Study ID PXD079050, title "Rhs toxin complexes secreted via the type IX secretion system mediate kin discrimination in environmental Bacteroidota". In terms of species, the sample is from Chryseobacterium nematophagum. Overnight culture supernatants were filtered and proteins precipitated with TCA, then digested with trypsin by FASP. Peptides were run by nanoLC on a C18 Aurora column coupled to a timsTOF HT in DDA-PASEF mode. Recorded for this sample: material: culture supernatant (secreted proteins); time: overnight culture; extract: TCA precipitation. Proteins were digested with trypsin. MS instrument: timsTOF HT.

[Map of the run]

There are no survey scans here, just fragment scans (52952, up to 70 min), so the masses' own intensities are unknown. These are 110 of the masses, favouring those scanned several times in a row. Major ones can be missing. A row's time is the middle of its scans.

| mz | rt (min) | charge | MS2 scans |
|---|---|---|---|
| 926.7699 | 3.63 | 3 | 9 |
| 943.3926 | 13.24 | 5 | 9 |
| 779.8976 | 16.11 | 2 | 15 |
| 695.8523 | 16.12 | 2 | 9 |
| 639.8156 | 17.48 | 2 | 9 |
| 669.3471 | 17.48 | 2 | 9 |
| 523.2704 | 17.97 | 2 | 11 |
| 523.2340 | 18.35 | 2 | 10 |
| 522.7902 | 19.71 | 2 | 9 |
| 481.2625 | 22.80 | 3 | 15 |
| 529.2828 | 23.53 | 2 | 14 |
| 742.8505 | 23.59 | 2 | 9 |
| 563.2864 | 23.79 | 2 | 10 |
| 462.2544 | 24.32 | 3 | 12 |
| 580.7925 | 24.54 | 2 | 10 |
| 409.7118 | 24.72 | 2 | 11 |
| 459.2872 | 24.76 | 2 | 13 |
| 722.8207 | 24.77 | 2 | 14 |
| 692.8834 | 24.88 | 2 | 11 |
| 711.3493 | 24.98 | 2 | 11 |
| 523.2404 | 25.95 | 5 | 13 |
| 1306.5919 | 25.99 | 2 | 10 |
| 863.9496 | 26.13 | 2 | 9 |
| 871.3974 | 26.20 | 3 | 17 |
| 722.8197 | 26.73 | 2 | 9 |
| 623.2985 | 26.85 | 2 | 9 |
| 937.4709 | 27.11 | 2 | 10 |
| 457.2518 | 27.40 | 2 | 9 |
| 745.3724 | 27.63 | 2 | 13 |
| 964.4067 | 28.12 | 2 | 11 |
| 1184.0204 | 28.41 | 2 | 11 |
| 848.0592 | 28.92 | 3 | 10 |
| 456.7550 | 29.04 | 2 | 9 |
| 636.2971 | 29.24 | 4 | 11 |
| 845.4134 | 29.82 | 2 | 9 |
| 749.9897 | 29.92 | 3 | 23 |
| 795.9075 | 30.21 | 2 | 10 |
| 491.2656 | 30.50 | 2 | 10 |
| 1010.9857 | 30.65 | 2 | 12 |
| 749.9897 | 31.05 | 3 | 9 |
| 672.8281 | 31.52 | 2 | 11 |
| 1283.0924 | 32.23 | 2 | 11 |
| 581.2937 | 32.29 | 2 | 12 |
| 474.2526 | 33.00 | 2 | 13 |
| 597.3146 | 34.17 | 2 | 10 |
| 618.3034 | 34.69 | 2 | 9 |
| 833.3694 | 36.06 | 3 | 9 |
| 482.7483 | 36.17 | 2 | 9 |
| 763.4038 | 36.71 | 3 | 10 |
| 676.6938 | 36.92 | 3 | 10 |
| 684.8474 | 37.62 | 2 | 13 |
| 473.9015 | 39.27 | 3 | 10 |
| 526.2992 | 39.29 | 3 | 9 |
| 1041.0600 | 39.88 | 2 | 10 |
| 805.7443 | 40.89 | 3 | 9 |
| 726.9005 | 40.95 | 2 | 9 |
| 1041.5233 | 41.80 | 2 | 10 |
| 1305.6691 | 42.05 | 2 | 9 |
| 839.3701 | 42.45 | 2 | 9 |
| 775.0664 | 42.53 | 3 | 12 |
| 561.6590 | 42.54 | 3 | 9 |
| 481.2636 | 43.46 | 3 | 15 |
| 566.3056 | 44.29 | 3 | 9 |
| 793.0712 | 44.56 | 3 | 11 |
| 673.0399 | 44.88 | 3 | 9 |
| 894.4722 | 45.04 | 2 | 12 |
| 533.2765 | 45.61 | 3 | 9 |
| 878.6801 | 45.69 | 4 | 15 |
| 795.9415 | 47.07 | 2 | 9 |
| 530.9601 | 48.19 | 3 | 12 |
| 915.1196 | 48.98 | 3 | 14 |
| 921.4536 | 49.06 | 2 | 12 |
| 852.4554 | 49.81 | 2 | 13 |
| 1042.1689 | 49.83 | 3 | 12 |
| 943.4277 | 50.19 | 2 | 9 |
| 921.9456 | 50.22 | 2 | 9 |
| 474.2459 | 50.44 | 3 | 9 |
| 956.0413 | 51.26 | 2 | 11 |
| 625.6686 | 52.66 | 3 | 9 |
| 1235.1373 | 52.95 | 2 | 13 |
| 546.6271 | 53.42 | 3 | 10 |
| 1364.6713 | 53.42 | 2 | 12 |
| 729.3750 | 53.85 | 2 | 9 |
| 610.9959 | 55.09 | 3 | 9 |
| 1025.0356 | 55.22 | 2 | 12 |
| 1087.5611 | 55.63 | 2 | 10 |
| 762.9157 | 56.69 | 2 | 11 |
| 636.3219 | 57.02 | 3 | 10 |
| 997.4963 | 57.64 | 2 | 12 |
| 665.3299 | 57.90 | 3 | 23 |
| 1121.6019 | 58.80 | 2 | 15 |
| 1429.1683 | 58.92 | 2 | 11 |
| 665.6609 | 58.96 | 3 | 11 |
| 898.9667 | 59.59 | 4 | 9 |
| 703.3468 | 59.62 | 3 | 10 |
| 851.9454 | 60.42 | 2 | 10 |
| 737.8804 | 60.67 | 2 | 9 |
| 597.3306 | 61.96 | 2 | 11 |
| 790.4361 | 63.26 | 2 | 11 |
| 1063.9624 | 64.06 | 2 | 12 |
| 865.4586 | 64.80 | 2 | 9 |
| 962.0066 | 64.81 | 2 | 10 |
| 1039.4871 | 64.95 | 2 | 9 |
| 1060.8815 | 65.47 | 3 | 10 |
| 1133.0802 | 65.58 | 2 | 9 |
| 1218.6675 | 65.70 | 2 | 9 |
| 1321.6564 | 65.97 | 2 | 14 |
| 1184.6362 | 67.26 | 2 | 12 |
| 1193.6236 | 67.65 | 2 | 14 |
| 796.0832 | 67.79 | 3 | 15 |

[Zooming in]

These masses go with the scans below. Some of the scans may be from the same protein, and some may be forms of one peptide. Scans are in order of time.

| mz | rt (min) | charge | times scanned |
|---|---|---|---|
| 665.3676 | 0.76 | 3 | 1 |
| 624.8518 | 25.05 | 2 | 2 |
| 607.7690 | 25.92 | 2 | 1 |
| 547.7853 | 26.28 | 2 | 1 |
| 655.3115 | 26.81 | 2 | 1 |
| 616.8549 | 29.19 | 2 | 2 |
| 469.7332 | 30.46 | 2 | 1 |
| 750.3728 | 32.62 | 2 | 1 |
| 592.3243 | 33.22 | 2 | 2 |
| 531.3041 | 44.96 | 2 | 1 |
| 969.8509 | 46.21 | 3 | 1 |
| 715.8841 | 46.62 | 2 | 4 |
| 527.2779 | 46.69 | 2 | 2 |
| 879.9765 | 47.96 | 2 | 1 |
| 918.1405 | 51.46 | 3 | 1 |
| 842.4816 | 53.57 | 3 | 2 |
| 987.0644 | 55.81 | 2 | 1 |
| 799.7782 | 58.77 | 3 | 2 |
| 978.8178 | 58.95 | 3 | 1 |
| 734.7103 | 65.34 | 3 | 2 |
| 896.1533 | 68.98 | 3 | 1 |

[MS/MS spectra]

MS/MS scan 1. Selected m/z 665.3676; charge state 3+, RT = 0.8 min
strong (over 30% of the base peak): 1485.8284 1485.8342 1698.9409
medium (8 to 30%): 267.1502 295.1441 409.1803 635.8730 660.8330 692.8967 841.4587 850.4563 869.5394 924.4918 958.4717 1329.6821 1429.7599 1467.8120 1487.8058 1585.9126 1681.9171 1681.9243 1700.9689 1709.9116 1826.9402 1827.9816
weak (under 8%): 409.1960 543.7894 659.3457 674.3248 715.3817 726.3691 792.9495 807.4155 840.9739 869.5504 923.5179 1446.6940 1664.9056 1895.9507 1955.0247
Leading candidate: no peptide assigned

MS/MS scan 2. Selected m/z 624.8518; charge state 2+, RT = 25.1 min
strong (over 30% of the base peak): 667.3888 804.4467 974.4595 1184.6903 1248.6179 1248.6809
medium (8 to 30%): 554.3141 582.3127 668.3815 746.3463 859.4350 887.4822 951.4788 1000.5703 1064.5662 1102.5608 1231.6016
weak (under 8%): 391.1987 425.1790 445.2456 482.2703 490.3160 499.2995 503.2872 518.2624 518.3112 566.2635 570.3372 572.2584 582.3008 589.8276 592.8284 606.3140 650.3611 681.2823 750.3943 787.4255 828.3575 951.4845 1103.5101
Leading candidate: AIIM(+15.99)HPAPINR
Confidence: high, 99%
Protein: Aspartate carbamoyltransferase (pyrB, A0A3M7LCR2)
Peak annotations: 445.25: b4 | 482.27: y4-17 | 499.30: y4 | 518.31: b5-64 | 554.31: a5 | 570.34: y5 | 582.31: b5 | 650.36: y6-17 | 667.39: y6 | 750.39: b7 | 787.43: y7-17 | 804.45: y7 | 887.48: y8-64 | 951.48: y8 | 1000.57: y9-64 | 1064.57: y9 | 1248.68: prec
Likely also present: FKDLGEEHFK, 2+, precursor 625.32. Ions: 391.20: b3 | 746.35: y6 | 859.44: y7 | 974.46: y8 | 1103.51: b9

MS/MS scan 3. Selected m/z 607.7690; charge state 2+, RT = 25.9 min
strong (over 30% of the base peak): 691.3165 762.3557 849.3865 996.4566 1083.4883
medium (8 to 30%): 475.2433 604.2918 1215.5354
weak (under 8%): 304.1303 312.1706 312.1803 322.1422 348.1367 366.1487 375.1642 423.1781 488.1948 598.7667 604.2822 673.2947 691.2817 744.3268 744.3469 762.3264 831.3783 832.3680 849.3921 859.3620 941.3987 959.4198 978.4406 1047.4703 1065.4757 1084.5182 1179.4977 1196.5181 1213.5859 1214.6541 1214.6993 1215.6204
Leading candidate: MSFSASEYHR
Confidence: high, 99%
Protein: Aspartate carbamoyltransferase (pyrB, A0A3M7LCR2)
Peak annotations: 304.13: int. SFS-18 | 312.18: y2 | 322.14: int. SFS | 348.14: b3-18 | 366.15: b3 | 475.24: y3 | 598.77: prec-18^2 | 604.28: y4 | 691.32: y5 | 744.35: y6-18 | 762.36: y6 | 831.38: y7-18 | 832.37: y7-17 | 849.39: y7 | 978.44: y8-18 | 996.46: y8 | 1065.48: y9-18 | 1083.49: y9

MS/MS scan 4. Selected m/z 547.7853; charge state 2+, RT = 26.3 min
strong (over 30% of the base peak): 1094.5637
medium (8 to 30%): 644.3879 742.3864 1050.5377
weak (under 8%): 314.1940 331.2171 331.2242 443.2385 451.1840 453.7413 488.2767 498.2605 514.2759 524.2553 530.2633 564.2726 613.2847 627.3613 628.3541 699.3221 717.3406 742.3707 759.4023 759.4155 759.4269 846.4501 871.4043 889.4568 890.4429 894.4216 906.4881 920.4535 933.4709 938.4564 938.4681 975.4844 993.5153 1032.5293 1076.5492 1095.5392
Leading candidate: TSFDLAERR
Confidence: high, 99%
Protein: Aspartate carbamoyltransferase (pyrB, A0A3M7LCR2)
Peak annotations: 314.19: y2-17 | 331.22: y2 | 443.24: y3-17 | 451.18: b4 | 453.74: y7^2 | 514.28: y4-17 | 564.27: b5 | 627.36: y5-17 | 644.39: y5 | 742.39: y6-17 | 759.42: y6 | 889.46: y7-17 | 906.49: y7 | 920.45: b8 | 993.52: y8 | 1094.56: prec

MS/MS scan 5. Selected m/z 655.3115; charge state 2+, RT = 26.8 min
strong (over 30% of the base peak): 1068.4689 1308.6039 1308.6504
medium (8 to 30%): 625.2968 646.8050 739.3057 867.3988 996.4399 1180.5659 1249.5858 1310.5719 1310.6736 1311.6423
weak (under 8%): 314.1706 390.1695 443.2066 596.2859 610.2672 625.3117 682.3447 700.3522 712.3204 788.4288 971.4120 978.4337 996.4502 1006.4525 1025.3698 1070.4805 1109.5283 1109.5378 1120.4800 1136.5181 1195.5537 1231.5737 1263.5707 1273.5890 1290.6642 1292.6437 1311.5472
Leading candidate: EALEKEGYSFH
Confidence: high, 99%
Protein: Aspartate carbamoyltransferase (pyrB, A0A3M7LCR2)
Peak annotations: 314.17: b3 | 610.27: y5 | 682.34: b6-18 | 700.35: b6 | 739.31: y6 | 867.40: y7 | 978.43: y8-18 | 996.44: y8 | 1109.53: y9 | 1136.52: b10-18 | 1180.57: y10

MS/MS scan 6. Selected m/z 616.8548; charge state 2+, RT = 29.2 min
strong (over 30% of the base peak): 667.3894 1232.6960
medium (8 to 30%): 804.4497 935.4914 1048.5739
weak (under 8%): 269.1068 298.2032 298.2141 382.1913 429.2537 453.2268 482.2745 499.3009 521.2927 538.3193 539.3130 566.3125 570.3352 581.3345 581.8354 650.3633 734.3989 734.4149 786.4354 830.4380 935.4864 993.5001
Relative to scan 2, the neutral mass is about 15.99 Da lighter. Shared peaks include that scan's y4, y5, y6 and y7. Shifted by that mass: scan 2's b4 to 429.25, b5 to 566.31, b7 to 734.40, y8 to 935.49, y9 to 1048.57.
Leading candidate: AIIMHPAPINR
Confidence: high, 99%
Protein: Aspartate carbamoyltransferase (pyrB, A0A3M7LCR2)
Peak annotations: 269.11: int. MH | 298.21: b3 | 382.19: int. IMH | 429.25: b4 | 482.27: y4-17 | 499.30: y4 | 538.32: a5 | 566.31: b5 | 570.34: y5 | 581.33: y10^2 | 581.84: y10^2 M+1 | 650.36: y6-17 | 667.39: y6 | 734.40: b7 | 804.45: y7 | 935.49: y8 | 1048.57: y9 | 1232.70: prec

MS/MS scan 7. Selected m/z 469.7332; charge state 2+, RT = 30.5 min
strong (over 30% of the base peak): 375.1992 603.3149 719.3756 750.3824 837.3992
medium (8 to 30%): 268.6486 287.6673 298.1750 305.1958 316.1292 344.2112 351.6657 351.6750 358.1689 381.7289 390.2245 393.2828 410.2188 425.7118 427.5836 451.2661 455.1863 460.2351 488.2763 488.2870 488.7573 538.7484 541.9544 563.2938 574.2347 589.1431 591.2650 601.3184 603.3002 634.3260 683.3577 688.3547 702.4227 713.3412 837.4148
Compared with scan 4, the neutral mass is about 156.10 Da lighter. Shifted by that mass: scan 4's y5 to 488.29 (y4 here), y6 to 603.31 (y5 here), y7 to 750.38 (y6 here), y8 to 837.41 (y7 here).
Leading candidate: TSFDLAER
Confidence: high, 99%
Protein: Aspartate carbamoyltransferase (pyrB, A0A3M7LCR2)
Peak annotations: 358.17: y3-17 | 375.20: y3 | 488.29: y4 | 603.31: y5 | 750.38: y6 | 837.41: y7

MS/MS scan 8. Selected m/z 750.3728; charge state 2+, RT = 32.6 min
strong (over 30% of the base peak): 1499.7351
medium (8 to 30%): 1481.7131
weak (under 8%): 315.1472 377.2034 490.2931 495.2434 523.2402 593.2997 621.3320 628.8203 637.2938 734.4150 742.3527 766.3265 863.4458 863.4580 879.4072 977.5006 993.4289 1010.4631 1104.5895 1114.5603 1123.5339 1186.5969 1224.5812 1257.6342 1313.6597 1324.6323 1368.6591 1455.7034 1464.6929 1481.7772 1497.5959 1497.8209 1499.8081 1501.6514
Leading candidate: WGAAHNEIMLTEK
Confidence: high, 99%
Protein: ATP-grasp domain-containing protein (D1632_13325, A0A3M7LAP3)
Peak annotations: 315.15: b3 | 377.20: y3 | 490.29: y4 | 523.24: b5 | 593.30: y10^2 | 621.33: y5 | 628.82: y11^2 | 637.29: b6 | 734.42: y6 | 766.33: b7 | 863.46: y7 | 879.41: b8 | 977.50: y8 | 993.43: b9-17 | 1010.46: b9 | 1114.56: y9 | 1123.53: b10 | 1224.58: b11 | 1313.66: y12 | 1499.74: prec

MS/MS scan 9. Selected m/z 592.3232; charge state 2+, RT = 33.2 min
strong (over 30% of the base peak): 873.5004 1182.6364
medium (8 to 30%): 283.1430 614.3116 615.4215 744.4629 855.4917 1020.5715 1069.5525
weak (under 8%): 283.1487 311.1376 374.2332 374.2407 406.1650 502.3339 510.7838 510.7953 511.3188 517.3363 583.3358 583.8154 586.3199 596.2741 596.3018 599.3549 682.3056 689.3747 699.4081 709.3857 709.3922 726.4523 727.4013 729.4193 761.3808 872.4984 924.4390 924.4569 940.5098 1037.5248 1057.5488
Leading candidate: YFEELKNIK
Confidence: high, 99%
Protein: Aspartate carbamoyltransferase (pyrB, A0A3M7LCR2)
Peak annotations: 283.14: a2 | 311.14: b2 | 374.24: y3 | 502.33: y4 | 510.80: y8^2 | 583.82: prec-17^2 | 615.42: y5 | 682.31: b5 | 726.45: y6-18 | 744.46: y6 | 855.49: y7-18 | 873.50: y7 | 924.44: b7 | 1020.57: y8 | 1037.52: b8

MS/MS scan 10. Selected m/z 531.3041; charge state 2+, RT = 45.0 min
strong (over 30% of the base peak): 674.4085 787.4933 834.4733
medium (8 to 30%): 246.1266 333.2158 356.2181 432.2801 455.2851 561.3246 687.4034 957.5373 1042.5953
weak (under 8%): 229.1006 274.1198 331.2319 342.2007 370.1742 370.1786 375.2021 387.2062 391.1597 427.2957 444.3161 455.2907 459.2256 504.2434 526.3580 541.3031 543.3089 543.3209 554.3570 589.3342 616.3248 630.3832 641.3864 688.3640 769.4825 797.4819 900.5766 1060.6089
Leading candidate: NLFGGELLAK
Confidence: high, 99%
Protein: Acyl-CoA thioesterase (D1631_04475, A0A3M7TE26)
Peak annotations: 331.23: y3 | 356.22: int. ELL | 375.20: b3 | 391.16: int. FGGE | 427.30: y4-17 | 444.32: y4 | 630.38: y6 | 687.40: y7 | 834.47: y8
Likely also present: C(+57.02)ILLEVVSK, 2+, precursor 530.81. Ions: 274.12: b2 | 333.22: y3 | 387.21: b3 | 432.28: y4 | 561.32: y5 | 674.41: y6 | 787.49: y7 | 900.58: y8

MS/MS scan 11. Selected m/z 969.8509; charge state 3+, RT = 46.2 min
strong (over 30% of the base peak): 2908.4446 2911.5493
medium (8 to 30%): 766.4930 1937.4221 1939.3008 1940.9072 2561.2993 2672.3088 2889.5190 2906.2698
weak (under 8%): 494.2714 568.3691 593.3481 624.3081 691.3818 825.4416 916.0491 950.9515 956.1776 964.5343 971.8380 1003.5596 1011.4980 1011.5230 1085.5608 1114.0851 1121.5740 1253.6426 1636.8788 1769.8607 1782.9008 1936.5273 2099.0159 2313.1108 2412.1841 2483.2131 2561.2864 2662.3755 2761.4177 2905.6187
Leading candidate: RLGLQVVPFDAANSSVNKGESLYDTVK
Confidence: fairly high, 90%
Protein: Aspartate carbamoyltransferase (pyrB, A0A3M7LCR2)
Peak annotations: 691.38: b13^2 | 766.49: b7 | 825.44: y7 | 1011.50: y9 | 1085.56: b21^2 | 1121.57: y10-18 | 1253.64: y11 | 1636.88: b16-18 | 1782.90: y17 | 2561.30: b24 | 2662.38: b25 | 2761.42: b26

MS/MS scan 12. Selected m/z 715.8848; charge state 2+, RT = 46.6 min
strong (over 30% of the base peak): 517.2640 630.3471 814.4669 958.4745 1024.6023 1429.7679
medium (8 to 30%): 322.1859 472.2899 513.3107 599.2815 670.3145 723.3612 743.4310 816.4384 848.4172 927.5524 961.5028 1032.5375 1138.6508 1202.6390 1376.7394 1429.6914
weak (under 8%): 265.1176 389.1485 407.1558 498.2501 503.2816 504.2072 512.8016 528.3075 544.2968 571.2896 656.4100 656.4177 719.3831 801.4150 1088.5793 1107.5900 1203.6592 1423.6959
Leading candidate: EYNPIAILPGTDK
Confidence: medium, 70%
Competing matches: EYNPLAILPGTDK (very low, 30%)
I/L variants: identical fragment masses.
Protein: ATP-grasp domain-containing protein (D1632_13325, A0A3M7LAP3)
Peak annotations, assuming the first: 265.12: a2 | 389.15: b3-18 | 407.16: b3 | 504.21: b4 | 512.80: y10^2 | 517.26: y5 | 599.28: b5-18 | 630.35: y6 | 670.31: b6-18 | 743.43: y7 | 801.42: b7 | 814.47: y8 | 927.55: y9 | 1024.60: y10 | 1138.65: y11

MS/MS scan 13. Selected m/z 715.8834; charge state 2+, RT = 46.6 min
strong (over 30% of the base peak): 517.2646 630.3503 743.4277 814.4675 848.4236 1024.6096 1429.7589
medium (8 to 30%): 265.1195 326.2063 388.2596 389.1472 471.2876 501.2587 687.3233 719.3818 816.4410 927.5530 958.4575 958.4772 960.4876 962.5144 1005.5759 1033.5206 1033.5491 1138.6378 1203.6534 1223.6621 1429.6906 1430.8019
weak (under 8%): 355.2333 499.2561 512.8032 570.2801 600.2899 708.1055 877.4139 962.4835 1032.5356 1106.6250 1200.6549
Leading candidate: EYNPIAILPGTDK
Confidence: medium, 70%
Competing matches: EYNPLAILPGTDK (very low, 30%)
I/L variants: identical fragment masses.
Protein: ATP-grasp domain-containing protein (D1632_13325, A0A3M7LAP3)
Peak annotations, assuming the first: 265.12: a2 | 389.15: b3-18 | 499.26: y5-18 | 512.80: y10^2 | 517.26: y5 | 630.35: y6 | 743.43: y7 | 814.47: y8 | 927.55: y9 | 1024.61: y10 | 1138.64: y11

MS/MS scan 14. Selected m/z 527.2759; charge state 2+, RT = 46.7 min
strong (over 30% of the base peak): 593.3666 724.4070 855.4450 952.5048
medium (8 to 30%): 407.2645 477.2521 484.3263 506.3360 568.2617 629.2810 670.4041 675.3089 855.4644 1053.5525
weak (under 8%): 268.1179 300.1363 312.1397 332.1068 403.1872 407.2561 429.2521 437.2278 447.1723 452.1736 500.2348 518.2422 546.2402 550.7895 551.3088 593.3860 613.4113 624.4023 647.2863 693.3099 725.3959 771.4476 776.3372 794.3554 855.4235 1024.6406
Leading candidate: TPMMSVFLK
Confidence: high, 99%
Protein: ATP-grasp domain-containing protein (D1632_13325, A0A3M7LAP3)
Peak annotations: 312.14: b3-18 | 407.26: y3 | 447.17: int. PMMS | 506.34: y4 | 546.24: int. PMMSV | 593.37: y5 | 629.28: b6-18 | 647.29: b6 | 693.31: int. PMMSVF | 724.41: y6 | 776.34: b7-18 | 794.36: b7 | 855.45: y7 | 952.50: y8 | 1053.55: prec

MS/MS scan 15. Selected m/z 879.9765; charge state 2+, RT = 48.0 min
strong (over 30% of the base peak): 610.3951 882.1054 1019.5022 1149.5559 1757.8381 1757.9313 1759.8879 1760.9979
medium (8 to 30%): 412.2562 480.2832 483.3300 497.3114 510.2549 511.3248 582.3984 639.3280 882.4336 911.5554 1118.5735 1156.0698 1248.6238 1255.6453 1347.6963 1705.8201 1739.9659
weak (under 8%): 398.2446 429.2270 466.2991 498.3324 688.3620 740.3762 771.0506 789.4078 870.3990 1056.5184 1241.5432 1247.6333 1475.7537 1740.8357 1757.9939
Leading candidate: LGLQVVPFDAANSSVNK
Confidence: fairly high, 90%
Protein: Aspartate carbamoyltransferase (pyrB, A0A3M7LCR2)
Peak annotations: 412.26: b4 | 483.33: a5 | 511.32: b5 | 582.40: a6 | 610.40: b6 | 1149.56: y11 | 1248.62: y12 | 1347.70: y13 | 1475.75: y14

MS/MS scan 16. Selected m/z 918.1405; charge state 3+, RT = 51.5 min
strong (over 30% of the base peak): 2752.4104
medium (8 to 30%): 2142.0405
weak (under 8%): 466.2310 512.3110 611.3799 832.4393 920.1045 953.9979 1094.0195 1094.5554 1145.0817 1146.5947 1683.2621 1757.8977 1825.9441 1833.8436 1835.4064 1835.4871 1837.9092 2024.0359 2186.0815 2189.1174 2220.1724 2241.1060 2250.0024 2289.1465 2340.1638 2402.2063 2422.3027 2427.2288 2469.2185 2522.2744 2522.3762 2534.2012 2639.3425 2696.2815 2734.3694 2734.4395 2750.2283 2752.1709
Leading candidate: LGLQ(+0.98)VVPFDAANSSVNKGESLYDTVK
Confidence: low, 60%
Competing matches: other (low, 40%)
Protein: Aspartate carbamoyltransferase (pyrB, A0A3M7LCR2), if the peptide is right
Peak annotations: 512.31: b5 | 611.38: b6 | 2142.04: y20 | 2241.11: y21 | 2340.16: y22 | 2469.22: y23 | 2639.34: y25 | 2752.41: prec

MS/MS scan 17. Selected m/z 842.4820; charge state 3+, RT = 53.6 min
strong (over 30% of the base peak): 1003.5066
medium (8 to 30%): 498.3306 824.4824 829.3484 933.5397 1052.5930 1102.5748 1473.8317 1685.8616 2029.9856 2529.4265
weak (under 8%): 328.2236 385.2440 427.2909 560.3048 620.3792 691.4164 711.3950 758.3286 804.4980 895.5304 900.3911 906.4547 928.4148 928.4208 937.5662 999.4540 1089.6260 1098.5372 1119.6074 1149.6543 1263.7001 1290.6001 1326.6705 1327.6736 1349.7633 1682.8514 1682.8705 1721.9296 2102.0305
Leading candidate: MNRPVIIIDPLSSGVELAPTFKK
Confidence: high, 99%
Protein: ATP-grasp domain-containing protein (D1632_13325, A0A3M7LAP3)
Peak annotations: 620.38: y5 | 691.42: y6 | 711.40: b6 | 804.50: y7 | 824.48: b7 | 933.54: y8 | 937.57: b8 | 1052.59: b9 | 1089.63: y10 | 1149.65: b10 | 1263.70: y12 | 1349.76: b12 | 1473.83: y14 | 1721.93: b16

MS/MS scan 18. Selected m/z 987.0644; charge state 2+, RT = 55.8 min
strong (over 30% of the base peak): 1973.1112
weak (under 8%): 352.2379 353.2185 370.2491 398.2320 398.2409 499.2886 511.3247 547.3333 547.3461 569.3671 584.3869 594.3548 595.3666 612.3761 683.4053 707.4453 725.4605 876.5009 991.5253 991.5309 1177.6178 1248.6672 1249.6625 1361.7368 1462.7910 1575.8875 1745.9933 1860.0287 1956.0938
Leading candidate: INGLITLASVDTLDRFPK
Confidence: high, 99%
Protein: Alpha/beta hydrolase (D1631_15150, A0A3M7TJT0)
Peak annotations: 370.25: a4 | 398.24: b4 | 511.32: b5 | 547.33: y4 | 594.35: b6-18 | 612.38: b6 | 707.45: b7-18 | 725.46: b7 | 876.50: y7 | 991.53: y8 | 1177.62: y10 | 1248.67: y11 | 1361.74: y12 | 1462.79: y13 | 1575.89: y14 | 1745.99: y16 | 1860.03: y17 | 1973.11: prec

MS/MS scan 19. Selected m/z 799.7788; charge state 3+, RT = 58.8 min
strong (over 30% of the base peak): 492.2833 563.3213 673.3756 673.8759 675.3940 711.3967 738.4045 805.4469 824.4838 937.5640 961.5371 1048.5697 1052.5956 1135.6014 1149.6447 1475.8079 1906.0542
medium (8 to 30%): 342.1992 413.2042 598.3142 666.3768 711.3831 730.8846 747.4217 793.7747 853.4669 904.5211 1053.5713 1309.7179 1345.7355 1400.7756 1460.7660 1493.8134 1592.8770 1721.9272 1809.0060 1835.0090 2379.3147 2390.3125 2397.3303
Compared with scan 17, the neutral mass is about 128.11 Da lighter. Shared peaks include that scan's b6, b7, b8, b9, b10 and b16. Moved by the same mass: scan 17's y8 to 805.45 (y7 here), y10 to 961.54 (y9 here), y12 to 1135.60 (y11 here), y14 to 1345.74 (y13 here).
Leading candidate: MNRPVIIIDPLSSGVELAPTFK
Confidence: high, 99%
Protein: ATP-grasp domain-containing protein (D1632_13325, A0A3M7LAP3)
Peak annotations: 413.20: int. DPLS | 492.28: y4 | 563.32: y5 | 598.31: b5 | 666.38: b12-18^2 | 673.38: y13^2 | 675.39: b12^2 | 711.40: b6 | 730.88: y14^2 | 738.40: b14-18^2 | 747.42: b14^2 | 793.77: prec-18^3 | 805.45: y7 | 824.48: b7 | 904.52: y8 | 937.56: b8 | 961.54: y9 | 1048.57: y10 | 1052.60: b9 | 1135.60: y11 | 1149.64: b10 | 1345.74: y13 | 1460.77: y14 | 1475.81: b14-18 | 1493.81: b14 | 1592.88: b15 | 1721.93: b16 | 1835.01: b17 | 1906.05: b18 | 2397.33: prec

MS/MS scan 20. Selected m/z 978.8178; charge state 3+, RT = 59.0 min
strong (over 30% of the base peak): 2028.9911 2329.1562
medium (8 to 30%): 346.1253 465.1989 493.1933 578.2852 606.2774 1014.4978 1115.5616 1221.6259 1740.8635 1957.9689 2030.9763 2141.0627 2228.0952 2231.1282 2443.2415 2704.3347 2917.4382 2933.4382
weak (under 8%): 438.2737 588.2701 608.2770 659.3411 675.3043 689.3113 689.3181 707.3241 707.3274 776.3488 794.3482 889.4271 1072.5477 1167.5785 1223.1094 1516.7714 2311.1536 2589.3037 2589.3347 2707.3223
Leading candidate: TEDFLTSIGMVALC(+57.02)GDRDSILSDYKK
Confidence: fairly high, 90%
Protein: ATP-grasp domain-containing protein (D1632_13325, A0A3M7LAP3)
Peak annotations: 346.13: b3 | 438.27: y3 | 465.20: a4 | 493.19: b4 | 578.29: a5 | 588.27: b5-18 | 606.28: b5 | 689.31: b6-18 | 707.32: b6 | 776.35: b7-18 | 889.43: b8-18 | 1014.50: y18^2 | 1221.63: y22^2 | 1740.86: y15 | 2141.06: y19 | 2228.10: y20 | 2311.15: y21-18 | 2329.16: y21 | 2589.30: y23 | 2704.33: y24

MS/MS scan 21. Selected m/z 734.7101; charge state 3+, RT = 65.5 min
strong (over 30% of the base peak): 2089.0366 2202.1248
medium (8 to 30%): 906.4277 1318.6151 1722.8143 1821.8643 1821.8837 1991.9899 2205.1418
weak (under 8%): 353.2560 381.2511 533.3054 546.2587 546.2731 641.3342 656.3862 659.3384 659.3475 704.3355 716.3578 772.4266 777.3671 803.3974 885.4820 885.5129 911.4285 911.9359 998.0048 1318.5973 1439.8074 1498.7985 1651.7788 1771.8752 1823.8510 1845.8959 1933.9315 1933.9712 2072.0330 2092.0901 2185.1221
Leading candidate: none found

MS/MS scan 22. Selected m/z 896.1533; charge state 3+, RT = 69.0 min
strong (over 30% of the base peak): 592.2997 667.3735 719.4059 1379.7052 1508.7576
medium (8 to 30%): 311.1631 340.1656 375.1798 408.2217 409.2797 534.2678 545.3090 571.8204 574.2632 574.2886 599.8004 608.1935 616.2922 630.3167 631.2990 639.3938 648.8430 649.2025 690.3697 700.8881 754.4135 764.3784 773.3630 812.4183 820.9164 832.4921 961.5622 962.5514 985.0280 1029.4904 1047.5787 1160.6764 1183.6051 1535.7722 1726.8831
Leading candidate: SPVNGIVSNSEVLTEISQLPTLFNK
Confidence: fairly high, 90%
Protein: ATP-grasp domain-containing protein (D1632_13325, A0A3M7LAP3)
Peak annotations: 408.22: y3 | 667.37: b7 | 719.41: y6 | 754.41: b8 | 832.49: y7 | 1047.58: y9 | 1160.68: y10 | 1183.61: b12 | 1379.71: b14-18 | 1508.76: b15-18 | 1726.88: b17

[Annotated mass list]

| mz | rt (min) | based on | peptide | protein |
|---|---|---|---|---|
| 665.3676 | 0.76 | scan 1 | unknown | - |
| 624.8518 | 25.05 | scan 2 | AIIM(+15.99)HPAPINR | pyrB |
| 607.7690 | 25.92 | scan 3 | MSFSASEYHR | pyrB |
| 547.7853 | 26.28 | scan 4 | TSFDLAERR | pyrB |
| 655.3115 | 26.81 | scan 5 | EALEKEGYSFH | pyrB |
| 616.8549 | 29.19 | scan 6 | AIIMHPAPINR | pyrB |
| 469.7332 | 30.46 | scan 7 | TSFDLAER | pyrB |
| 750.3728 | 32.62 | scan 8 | WGAAHNEIMLTEK | ATP-grasp domain-containing protein (A0A3M7LAP3) |
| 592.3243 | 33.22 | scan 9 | YFEELKNIK | pyrB |
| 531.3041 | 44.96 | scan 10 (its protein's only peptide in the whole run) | NLFGGELLAK | Acyl-CoA thioesterase (A0A3M7TE26) (rests on one peptide) |
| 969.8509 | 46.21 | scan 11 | RLGLQVVPFDAANSSVNKGESLYDTVK | pyrB |
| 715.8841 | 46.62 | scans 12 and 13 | EYNPIAILPGTDK (I or L uncertain) | ATP-grasp domain-containing protein (A0A3M7LAP3) |
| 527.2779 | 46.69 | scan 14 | TPMMSVFLK | ATP-grasp domain-containing protein (A0A3M7LAP3) |
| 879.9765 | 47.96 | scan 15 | LGLQVVPFDAANSSVNK | pyrB |
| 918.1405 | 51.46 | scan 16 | LGLQ(+0.98)VVPFDAANSSVNKGESLYDTVK (uncertain) | pyrB, if the peptide is right |
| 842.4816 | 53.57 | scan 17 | MNRPVIIIDPLSSGVELAPTFKK | ATP-grasp domain-containing protein (A0A3M7LAP3) |
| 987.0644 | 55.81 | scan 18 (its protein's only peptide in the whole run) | INGLITLASVDTLDRFPK | Alpha/beta hydrolase (A0A3M7TJT0) (rests on one peptide) |
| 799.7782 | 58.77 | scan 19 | MNRPVIIIDPLSSGVELAPTFK | ATP-grasp domain-containing protein (A0A3M7LAP3) |
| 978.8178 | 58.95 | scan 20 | TEDFLTSIGMVALC(+57.02)GDRDSILSDYKK | ATP-grasp domain-containing protein (A0A3M7LAP3) |
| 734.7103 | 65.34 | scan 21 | unknown | - |
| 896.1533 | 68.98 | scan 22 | SPVNGIVSNSEVLTEISQLPTLFNK | ATP-grasp domain-containing protein (A0A3M7LAP3) |

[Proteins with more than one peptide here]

- Scans 2, 3, 4, 5, 6, 7, 9, 11 and 15: 8 peptides of Aspartate carbamoyltransferase (pyrB, A0A3M7LCR2). These scans cover residues 49-83, 102-110, 218-227, 243-253 and 286-296 of its 296 residues. Scan 16 may belong here too.
- Scans 8, 12, 13, 14, 17, 19, 20 and 22: 7 peptides of ATP-grasp domain-containing protein (D1632_13325, A0A3M7LAP3). These scans cover residues 1-23, 66-78, 264-276, 326-359 and 372-397 of its 411 residues.